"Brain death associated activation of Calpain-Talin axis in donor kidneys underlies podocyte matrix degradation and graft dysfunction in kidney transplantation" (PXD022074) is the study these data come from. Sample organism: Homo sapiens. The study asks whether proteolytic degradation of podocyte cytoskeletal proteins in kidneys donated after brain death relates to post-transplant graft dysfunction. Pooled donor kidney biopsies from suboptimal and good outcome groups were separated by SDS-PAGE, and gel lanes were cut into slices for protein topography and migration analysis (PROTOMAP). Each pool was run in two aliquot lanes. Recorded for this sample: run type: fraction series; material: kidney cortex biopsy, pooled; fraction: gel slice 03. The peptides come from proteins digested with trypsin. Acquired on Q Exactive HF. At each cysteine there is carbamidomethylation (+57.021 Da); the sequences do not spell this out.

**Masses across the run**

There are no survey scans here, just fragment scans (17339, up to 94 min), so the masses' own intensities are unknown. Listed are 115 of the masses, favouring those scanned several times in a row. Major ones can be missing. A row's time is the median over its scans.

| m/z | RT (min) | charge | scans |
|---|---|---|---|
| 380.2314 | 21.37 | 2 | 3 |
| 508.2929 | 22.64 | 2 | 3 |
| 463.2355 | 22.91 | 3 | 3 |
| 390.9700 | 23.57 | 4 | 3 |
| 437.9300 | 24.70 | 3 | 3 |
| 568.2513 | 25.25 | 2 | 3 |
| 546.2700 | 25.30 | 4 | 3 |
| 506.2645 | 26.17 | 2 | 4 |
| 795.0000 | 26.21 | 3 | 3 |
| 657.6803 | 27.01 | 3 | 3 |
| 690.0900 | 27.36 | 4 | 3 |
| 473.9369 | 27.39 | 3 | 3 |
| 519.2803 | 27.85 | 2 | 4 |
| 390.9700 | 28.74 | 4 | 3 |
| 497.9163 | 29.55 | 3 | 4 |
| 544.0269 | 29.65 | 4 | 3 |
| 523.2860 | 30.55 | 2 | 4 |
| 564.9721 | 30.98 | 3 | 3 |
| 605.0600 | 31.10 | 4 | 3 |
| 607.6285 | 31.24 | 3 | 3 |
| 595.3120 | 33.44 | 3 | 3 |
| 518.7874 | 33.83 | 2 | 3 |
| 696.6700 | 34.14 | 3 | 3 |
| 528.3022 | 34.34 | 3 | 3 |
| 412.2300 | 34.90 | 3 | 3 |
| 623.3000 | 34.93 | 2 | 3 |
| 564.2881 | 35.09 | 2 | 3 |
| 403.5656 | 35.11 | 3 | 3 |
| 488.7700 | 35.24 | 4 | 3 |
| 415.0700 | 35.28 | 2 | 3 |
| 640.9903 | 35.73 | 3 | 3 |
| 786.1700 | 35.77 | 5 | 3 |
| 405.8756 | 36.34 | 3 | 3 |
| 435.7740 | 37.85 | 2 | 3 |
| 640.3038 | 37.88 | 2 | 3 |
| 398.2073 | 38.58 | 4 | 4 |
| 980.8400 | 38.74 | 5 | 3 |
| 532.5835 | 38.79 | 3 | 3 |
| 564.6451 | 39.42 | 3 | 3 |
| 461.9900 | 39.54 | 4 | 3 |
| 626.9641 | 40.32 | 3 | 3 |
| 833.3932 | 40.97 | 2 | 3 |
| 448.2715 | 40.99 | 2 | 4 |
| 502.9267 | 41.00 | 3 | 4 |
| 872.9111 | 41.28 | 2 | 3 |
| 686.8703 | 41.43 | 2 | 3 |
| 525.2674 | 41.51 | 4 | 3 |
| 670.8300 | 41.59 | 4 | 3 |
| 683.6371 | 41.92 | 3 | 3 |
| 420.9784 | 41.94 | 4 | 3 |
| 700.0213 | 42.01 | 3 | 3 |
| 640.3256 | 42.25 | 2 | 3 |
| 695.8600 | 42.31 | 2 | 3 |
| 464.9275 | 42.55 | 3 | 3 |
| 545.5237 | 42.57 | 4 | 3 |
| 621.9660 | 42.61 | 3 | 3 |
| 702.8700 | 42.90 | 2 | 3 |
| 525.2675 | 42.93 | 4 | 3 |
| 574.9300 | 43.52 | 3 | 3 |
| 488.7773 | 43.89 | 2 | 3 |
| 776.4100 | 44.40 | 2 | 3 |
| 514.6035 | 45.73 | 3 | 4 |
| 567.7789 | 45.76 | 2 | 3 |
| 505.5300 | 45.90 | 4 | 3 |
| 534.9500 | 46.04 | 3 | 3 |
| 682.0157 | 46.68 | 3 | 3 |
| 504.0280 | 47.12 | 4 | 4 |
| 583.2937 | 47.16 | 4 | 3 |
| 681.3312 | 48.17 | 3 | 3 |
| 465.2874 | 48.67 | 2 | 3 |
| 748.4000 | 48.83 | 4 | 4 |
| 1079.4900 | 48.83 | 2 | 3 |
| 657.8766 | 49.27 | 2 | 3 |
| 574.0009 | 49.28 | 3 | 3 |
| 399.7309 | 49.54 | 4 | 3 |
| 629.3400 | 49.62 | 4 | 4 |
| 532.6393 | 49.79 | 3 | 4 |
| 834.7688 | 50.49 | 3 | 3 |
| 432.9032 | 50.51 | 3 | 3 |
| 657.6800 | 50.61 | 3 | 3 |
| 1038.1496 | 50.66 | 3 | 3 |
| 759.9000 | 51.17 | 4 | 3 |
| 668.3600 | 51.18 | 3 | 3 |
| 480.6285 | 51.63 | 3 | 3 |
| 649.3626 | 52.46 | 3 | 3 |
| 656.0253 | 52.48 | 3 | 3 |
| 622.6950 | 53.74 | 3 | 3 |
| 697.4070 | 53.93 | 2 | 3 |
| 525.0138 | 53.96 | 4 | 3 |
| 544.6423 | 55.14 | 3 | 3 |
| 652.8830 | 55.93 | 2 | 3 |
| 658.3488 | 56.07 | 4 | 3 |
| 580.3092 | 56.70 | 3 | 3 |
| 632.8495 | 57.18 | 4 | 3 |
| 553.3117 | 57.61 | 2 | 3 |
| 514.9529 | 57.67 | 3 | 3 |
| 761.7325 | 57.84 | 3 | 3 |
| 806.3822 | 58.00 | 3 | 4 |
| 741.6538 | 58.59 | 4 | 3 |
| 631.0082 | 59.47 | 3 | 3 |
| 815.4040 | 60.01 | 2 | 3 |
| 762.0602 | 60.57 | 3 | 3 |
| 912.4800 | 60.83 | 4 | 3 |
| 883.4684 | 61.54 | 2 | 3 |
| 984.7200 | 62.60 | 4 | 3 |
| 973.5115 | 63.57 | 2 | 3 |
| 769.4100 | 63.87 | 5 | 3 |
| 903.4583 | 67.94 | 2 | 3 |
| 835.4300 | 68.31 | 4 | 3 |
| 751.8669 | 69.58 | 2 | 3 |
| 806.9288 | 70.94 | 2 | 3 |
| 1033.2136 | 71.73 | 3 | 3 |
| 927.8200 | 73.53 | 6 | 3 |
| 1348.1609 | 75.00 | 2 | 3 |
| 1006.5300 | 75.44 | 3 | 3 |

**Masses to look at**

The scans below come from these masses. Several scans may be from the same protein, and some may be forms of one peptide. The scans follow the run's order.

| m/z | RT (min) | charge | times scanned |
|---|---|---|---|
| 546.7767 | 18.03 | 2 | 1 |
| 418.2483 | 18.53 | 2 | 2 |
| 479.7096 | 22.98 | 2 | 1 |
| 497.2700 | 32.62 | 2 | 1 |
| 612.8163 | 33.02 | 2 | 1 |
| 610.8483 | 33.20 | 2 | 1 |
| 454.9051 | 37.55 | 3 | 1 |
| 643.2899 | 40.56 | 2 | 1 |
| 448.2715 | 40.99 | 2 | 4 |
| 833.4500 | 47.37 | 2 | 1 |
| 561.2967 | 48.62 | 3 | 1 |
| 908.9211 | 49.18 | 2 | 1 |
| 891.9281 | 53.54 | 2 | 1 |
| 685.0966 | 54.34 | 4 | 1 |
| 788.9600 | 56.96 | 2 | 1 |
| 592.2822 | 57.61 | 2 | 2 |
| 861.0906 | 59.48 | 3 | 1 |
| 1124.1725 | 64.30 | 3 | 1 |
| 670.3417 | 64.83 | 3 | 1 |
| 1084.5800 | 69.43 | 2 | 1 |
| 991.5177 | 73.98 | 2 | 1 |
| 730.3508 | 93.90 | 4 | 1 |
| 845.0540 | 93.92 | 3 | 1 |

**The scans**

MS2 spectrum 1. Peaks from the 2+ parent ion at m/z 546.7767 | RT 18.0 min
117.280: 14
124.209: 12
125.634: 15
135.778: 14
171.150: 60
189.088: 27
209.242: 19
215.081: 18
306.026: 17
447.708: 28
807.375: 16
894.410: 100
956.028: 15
Interpretation: VVSSCQEKR
Confidence: 90%
Matched peaks: 894.41 y7, 171.15 a2, 447.71 y7++, 807.38 y6

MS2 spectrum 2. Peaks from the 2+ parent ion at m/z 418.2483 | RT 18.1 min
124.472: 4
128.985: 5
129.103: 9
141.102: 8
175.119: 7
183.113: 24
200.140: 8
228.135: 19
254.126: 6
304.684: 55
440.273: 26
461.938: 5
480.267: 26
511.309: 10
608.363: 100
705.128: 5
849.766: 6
Interpretation: INPAHRK
Confidence: 98%
Matched peaks: 608.36 y5, 304.68 y5++, 440.27 y3, 228.14 b2, 511.31 y4, 129.10 y1-H2O, 200.14 a2

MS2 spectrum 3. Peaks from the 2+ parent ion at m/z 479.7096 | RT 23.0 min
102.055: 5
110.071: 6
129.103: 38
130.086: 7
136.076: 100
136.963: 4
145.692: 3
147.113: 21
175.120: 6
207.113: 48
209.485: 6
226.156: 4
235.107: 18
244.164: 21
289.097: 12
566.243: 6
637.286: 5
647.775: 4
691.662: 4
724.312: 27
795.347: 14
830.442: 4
Interpretation: YASACQMK
Confidence: 99%
Matched peaks: 136.08 imm(Y), 207.11 a2, 129.10 y1-H2O, 724.31 y6, 147.11 y1, 235.11 b2, 795.35 y7, 289.10 int. CQ, 130.09 y1-NH3, 566.24 y4, 637.29 y5

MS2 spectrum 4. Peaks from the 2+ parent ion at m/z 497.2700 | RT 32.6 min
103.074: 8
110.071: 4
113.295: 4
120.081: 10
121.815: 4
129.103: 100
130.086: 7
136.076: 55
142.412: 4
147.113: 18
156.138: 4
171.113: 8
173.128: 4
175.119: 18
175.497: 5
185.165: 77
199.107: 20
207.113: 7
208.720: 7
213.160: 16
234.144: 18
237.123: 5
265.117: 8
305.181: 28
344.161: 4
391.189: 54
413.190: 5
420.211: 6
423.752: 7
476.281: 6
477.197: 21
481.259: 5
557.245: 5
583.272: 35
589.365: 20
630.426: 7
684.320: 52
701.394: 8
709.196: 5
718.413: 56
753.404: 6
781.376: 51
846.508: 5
Interpretation: VLPTYDASK
Confidence: 90%
Matched peaks: 129.10 y1-H2O, 185.17 a2, 136.08 imm(Y), 391.19 y7++, 684.32 y6, 781.38 y7, 583.27 y5, 305.18 y3, 477.20 int. PTYD, 199.11 int. PT, 234.14 y2, 147.11 y1, 213.16 b2, 171.11 int. PT-CO, 265.12 int. TY, 130.09 y1-NH3, 420.21 y4, 237.12 int. TY-CO
Probably co-isolated: FKELSTLR (2+), giving 175.12 y1, 476.28 y4, 589.37 y5, 718.41 y6, 846.51 y7

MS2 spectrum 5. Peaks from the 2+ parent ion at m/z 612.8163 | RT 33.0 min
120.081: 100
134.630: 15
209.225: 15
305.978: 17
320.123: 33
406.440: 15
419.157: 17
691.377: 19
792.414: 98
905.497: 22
Interpretation: DGFLTETGKTR
Confidence: 90%
Matched peaks: 120.08 imm(F), 792.41 y7, 320.12 b3, 905.50 y8, 691.38 y6

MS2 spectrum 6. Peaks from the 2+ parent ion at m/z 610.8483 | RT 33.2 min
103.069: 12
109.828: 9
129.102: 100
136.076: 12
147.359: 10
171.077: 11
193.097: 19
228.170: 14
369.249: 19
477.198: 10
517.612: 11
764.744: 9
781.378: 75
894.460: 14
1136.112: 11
Interpretation: VKVLPTYDASK
Confidence: 90%
Matched peaks: 129.10 y1-H2O, 781.38 y7, 894.46 y8, 228.17 b2, 136.08 imm(Y), 477.20 int. PTYD

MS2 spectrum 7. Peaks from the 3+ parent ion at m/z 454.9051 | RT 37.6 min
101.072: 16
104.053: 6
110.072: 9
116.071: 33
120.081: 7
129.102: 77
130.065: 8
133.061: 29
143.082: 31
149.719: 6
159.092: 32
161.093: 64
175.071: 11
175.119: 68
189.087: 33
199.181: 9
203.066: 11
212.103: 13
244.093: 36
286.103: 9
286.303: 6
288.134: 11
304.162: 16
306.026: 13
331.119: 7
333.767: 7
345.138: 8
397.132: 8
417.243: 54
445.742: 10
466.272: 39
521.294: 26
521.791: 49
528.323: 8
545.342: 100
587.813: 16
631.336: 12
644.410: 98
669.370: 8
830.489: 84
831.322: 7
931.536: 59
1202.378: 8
Interpretation: TSDQTWVKLER
Confidence: 99%
Matched peaks: 545.34 y4, 644.41 y5, 830.49 y6, 175.12 y1, 161.09 a2, 931.54 y7, 417.24 y3, 521.79 y8-NH3++, 466.27 y7++, 244.09 int. DQ, 189.09 b2, 159.09 imm(W), 521.29 y8-H2O++, 304.16 y2, 101.07 imm(Q), 587.81 y9++, 631.34 y10++, 203.07 int. SD, 288.13 int. TW, 175.07 int. SD-CO, 286.10 b3-H2O

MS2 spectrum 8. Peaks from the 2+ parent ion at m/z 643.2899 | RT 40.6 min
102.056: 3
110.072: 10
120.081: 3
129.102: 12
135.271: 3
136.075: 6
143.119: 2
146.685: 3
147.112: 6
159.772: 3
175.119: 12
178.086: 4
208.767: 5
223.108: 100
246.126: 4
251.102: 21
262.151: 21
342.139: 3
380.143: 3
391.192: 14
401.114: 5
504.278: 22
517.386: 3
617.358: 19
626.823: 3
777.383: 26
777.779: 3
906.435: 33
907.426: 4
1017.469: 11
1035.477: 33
Interpretation: SYEECIIESR
Confidence: 99%
Matched peaks: 223.11 a2, 1035.48 y8, 906.44 y7, 777.38 y6, 504.28 y4, 251.10 b2, 262.15 y2, 617.36 y5, 391.19 y3, 175.12 y1, 1017.47 y8-H2O, 136.08 imm(Y), 380.14 b3, 102.06 imm(E)

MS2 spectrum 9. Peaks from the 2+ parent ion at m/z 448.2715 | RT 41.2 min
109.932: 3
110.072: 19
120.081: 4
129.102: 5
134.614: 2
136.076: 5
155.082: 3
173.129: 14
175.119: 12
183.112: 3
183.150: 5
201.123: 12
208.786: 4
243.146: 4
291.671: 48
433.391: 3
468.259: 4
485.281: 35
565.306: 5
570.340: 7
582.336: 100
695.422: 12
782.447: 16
Interpretation: LSLPPNVR
Confidence: 99%
Matched peaks: 582.34 y5, 291.67 y5++, 485.28 y4, 782.45 y7, 173.13 a2, 201.12 b2, 175.12 y1, 695.42 y6, 565.31 y5-NH3, 243.15 y4++, 468.26 y4-NH3, 183.11 b2-H2O

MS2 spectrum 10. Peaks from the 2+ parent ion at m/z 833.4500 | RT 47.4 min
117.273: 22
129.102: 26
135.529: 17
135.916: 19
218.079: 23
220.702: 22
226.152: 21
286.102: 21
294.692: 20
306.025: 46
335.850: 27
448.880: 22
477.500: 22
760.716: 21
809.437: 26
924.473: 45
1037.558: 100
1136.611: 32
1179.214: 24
Interpretation: EFGPVVIDYGKVQSK
Confidence: 90%
Matched peaks: 1037.56 y9, 924.47 y8, 1136.61 y10, 129.10 y1-H2O, 809.44 y7

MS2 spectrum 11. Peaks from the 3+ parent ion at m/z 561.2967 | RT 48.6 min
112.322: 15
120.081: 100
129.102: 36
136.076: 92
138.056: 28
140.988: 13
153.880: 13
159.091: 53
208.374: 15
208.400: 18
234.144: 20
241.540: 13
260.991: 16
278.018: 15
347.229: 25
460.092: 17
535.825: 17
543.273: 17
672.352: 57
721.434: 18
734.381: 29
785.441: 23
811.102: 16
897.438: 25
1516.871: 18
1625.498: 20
Interpretation: AM[+15.9949]SRPILYSNWLSK
Confidence: 90%
Matched peaks: 136.08 imm(Y), 672.35 b6, 159.09 imm(W), 129.10 y1-H2O, 734.38 y6, 347.23 y3, 897.44 y7, 785.44 b7, 234.14 y2, 721.43 b7-CH4SO

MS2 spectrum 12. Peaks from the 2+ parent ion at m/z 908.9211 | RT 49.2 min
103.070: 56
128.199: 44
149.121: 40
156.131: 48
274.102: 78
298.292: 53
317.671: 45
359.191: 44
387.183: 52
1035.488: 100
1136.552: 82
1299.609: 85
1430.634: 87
Interpretation: GTDIMYTGTLDCWRK
Confidence: 90%
Matched peaks: 1035.49 y8, 1430.63 y11, 1299.61 y10, 1136.55 y9, 274.10 b3, 387.18 b4, 359.19 a4

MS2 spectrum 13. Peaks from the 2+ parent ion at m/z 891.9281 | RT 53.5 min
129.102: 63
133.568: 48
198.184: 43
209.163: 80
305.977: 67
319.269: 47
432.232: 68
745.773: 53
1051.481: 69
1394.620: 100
Interpretation: M[+15.9949]KLNTQEIFDDWAR
Confidence: 60%
Matched peaks: 1394.62 y11, 1051.48 y8, 432.23 y3

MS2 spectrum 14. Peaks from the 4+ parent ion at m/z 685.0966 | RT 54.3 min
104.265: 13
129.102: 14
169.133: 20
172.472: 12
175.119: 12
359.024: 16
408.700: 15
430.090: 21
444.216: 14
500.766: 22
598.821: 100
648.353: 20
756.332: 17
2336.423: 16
Interpretation: FNDEHIPESPYLVPVIAPSDDARR
Confidence: 90%
Matched peaks: 598.82 y11++, 500.77 y9++, 648.35 y12++, 756.33 b6, 408.70 y7++, 444.22 y8++, 175.12 y1

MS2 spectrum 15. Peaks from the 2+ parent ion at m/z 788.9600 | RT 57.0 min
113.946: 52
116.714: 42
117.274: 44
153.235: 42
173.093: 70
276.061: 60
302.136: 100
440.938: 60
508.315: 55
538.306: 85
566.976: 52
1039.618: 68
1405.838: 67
Interpretation: TAEVLANKIVPFFK
Confidence: 60%
Matched peaks: 302.14 b3, 538.31 y4, 173.09 b2, 1039.62 b10

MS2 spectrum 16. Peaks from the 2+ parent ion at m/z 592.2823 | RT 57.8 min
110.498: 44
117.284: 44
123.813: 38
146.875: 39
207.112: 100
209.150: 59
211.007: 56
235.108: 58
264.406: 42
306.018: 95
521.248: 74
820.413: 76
Interpretation: SFEWLSQMR
Confidence: 90%
Matched peaks: 207.11 a2, 820.41 y6, 521.25 y4, 235.11 b2

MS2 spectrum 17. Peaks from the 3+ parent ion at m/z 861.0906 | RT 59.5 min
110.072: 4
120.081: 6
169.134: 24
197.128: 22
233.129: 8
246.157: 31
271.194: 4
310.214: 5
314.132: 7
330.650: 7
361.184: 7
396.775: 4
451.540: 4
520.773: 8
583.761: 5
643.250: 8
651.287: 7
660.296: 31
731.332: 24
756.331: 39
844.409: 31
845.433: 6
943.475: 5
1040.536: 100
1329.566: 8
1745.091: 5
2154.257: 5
Against scan 14, this peptide measures about 156.11 Da lighter. The peaks in common include that scan's b6. Shifted by that mass, divided by the ion's charge: scan 14's y7++ to 330.65 (y6++ here), y11++ to 520.77 (y10++ here).
Interpretation: FNDEHIPESPYLVPVIAPSDDAR
Confidence: 99%
Matched peaks: 1040.54 y10, 756.33 b6, 844.41 y8, 246.16 y2, 660.30 y6, 731.33 y7, 169.13 int. VP-CO, 197.13 int. VP, 643.25 b5, 1329.57 b11, 520.77 y10++, 361.18 y3, 330.65 y6++, 314.13 int. PES, 120.08 imm(F), 310.21 int. LVP, 583.76 b10++, 943.48 y9, 110.07 imm(H)

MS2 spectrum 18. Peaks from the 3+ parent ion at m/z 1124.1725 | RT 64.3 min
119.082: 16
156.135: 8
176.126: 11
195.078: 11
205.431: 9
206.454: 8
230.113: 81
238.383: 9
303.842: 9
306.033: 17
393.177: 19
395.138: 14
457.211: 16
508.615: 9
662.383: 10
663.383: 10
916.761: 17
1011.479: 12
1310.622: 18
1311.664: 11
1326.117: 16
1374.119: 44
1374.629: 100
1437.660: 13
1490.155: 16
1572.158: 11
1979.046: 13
Interpretation: TQYACPPFDLTECSFKDGAGNSFDLSSLSR
Confidence: 60%
Matched peaks: 1374.63 y25++ M+1, 230.11 b2, 1374.12 y25++, 393.18 b3, 1310.62 y13, 457.21 int. PPFD, 395.14 int. YAC, 662.38 y6

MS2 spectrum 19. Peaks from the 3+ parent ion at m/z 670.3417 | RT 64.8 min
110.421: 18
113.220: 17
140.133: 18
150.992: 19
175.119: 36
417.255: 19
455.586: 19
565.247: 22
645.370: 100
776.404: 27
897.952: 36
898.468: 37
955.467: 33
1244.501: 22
Interpretation: VDNEFDQRLLNTFLER
Confidence: 90%
Matched peaks: 645.37 y10++, 175.12 y1, 897.95 y14++, 955.47 y15++, 776.40 y12++

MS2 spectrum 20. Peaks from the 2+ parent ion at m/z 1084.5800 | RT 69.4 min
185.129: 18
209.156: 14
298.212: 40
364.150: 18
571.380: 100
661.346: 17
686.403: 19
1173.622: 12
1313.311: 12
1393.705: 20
Interpretation: ALLYEAIGYSETAVDPTLLK selected as M+1
Confidence: 90%
Matched peaks: 571.38 y5, 298.21 b3, 1393.71 y13, 686.40 y6, 364.15 int. YEA, 185.13 b2, 661.35 b6, 1173.62 y11

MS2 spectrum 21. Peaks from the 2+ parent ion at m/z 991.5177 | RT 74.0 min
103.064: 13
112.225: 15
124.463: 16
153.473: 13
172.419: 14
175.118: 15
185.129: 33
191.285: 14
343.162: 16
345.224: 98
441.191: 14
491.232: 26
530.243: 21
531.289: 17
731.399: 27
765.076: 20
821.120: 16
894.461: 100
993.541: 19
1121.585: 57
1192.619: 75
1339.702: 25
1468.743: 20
Interpretation: IALSEEFAQVYSLADGIR
Confidence: 99%
Matched peaks: 894.46 y8, 345.22 y3, 1192.62 y11, 1121.59 y10, 185.13 b2, 731.40 y7, 1339.70 y12, 1468.74 y13, 993.54 y9, 531.29 y5, 175.12 y1

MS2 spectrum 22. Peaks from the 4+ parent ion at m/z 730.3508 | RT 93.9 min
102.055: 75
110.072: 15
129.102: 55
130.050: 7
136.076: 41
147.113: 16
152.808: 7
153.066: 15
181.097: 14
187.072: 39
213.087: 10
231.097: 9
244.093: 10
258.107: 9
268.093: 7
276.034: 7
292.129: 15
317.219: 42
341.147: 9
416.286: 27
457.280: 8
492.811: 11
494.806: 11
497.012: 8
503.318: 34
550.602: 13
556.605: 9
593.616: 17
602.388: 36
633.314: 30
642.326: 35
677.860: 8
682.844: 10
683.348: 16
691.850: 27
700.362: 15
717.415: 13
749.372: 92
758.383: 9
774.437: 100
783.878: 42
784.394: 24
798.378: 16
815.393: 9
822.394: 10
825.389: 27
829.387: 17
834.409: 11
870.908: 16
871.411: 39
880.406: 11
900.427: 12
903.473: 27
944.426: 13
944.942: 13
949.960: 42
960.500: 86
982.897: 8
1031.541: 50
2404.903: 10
Interpretation: SGLKANEPTHFTVDCTEAGEGDVSVGIK
Confidence: 99%
Matched peaks: 774.44 y8, 749.37 b14++, 960.50 y10, 102.06 imm(E), 129.10 y1-H2O, 1031.54 y11, 317.22 y3, 187.07 int. GE, 871.41 b16-NH3++, 602.39 y6, 642.33 b12++, 503.32 y5, 633.31 b12-H2O++, 691.85 b13++, 416.29 y4, 903.47 y9, 829.39 b15++, 870.91 b16-H2O++, 683.35 b7-NH3, 147.11 y1, 110.07 imm(H), 700.36 b7, 717.42 y7, 944.43 b17++, 682.84 b13-H2O++, 244.09 int. NE, 213.09 int. TE-H2O, 231.10 int. TE, 341.15 int. NEP, 258.11 int. EAG, 457.28 b5

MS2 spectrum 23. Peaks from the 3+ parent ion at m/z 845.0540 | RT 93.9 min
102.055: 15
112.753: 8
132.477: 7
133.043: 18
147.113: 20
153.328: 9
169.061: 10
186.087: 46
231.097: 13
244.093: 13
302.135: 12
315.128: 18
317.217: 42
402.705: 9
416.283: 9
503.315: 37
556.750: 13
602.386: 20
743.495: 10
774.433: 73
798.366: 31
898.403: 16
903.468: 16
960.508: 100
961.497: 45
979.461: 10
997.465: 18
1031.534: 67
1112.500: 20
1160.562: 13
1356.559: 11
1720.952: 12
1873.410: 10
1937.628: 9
Compared with scan 22, this peptide measures about 385.23 Da lighter. Recurring here: that scan's y3, y4, y5, y6, y8, y9, y10 and y11. Moved by the same mass, divided by the ion's charge: scan 22's b7 to 315.13 (b3 here), b14++ to 556.75 (b10++ here).
Interpretation: ANEPTHFTVDCTEAGEGDVSVGIK
Confidence: 99%
Matched peaks: 960.51 y10, 774.43 y8, 1031.53 y11, 186.09 b2, 317.22 y3, 503.32 y5, 1112.50 b10, 602.39 y6, 147.11 y1, 315.13 b3, 133.04 imm(C(cam)), 997.47 b9, 898.40 b8, 903.47 y9, 102.06 imm(E), 244.09 int. NE, 231.10 int. TE, 556.75 b10++, 1160.56 y12, 302.14 int. TEA, 1356.56 b12-NH3, 169.06 b2-NH3, 979.46 b9-H2O, 416.28 y4

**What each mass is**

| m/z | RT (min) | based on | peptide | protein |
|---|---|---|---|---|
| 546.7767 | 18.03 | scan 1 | VVSSCQEKR | IGF2R |
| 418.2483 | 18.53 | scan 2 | INPAHRK | DYNC1H1 |
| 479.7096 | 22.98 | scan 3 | YASACQMK | IGF2R |
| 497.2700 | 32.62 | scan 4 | VLPTYDASK | FLNB |
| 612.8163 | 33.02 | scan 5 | DGFLTETGKTR | ZZEF1 |
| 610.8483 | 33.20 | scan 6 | VKVLPTYDASK | FLNB |
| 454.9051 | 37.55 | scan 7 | TSDQTWVKLER | DYNC1H1 |
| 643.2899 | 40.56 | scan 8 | SYEECIIESR | IGF2R |
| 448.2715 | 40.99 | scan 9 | LSLPPNVR | DYNC1H1 |
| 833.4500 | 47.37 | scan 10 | EFGPVVIDYGKVQSK | DYNC1H1 |
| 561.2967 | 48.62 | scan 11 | AM[+15.9949]SRPILYSNWLSK | DYNC1H1 |
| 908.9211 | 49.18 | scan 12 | GTDIMYTGTLDCWRK | SLC25A5 |
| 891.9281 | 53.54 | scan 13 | M[+15.9949]KLNTQEIFDDWAR (uncertain) | DYNC1H1, if the peptide is right |
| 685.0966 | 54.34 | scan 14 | FNDEHIPESPYLVPVIAPSDDARR | FLNB |
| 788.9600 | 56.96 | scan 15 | TAEVLANKIVPFFK (uncertain) | DYNC1H1, if the peptide is right |
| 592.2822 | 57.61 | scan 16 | SFEWLSQMR | DYNC1H1 |
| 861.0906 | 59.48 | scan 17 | FNDEHIPESPYLVPVIAPSDDAR | FLNB |
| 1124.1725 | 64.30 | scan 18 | TQYACPPFDLTECSFKDGAGNSFDLSSLSR (uncertain) | IGF2R, if the peptide is right |
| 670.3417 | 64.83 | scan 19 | VDNEFDQRLLNTFLER | DYNC1H1 |
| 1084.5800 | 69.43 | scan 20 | ALLYEAIGYSETAVDPTLLK selected as M+1 | VPS13A |
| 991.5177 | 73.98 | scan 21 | IALSEEFAQVYSLADGIR | ZZEF1 |
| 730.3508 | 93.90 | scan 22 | SGLKANEPTHFTVDCTEAGEGDVSVGIK | FLNB |
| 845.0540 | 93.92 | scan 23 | ANEPTHFTVDCTEAGEGDVSVGIK | FLNB |

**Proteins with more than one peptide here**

- Scans 1, 3 and 8: 3 peptides of Cation-independent mannose-6-phosphate receptor (IGF2R, P11717). These scans cover residues 826-833, 1278-1286 and 1913-1922 of its 2491 residues. Scan 18 may belong here too.
- Scans 2, 7, 9, 10, 11, 16 and 19: 7 peptides of Cytoplasmic dynein 1 heavy chain 1 (DYNC1H1, Q14204). These scans cover residues 452-458, 1101-1115, 1835-1843, 2333-2340, 2695-2705, 2866-2879 and 4256-4271 of its 4646 residues. Scans 13 and 15 may belong here too.
- Scans 4, 6, 14, 17, 22 and 23: 6 peptides of Filamin-B (FLNB, O75369). These scans cover residues 755-782, 1509-1519 and 2266-2289 of its 2602 residues.
- Scans 5 and 21: 2 peptides of Zinc finger ZZ-type and EF-hand domain-containing protein 1 (ZZEF1, O43149). These scans cover residues 557-567 and 1365-1382 of its 2961 residues.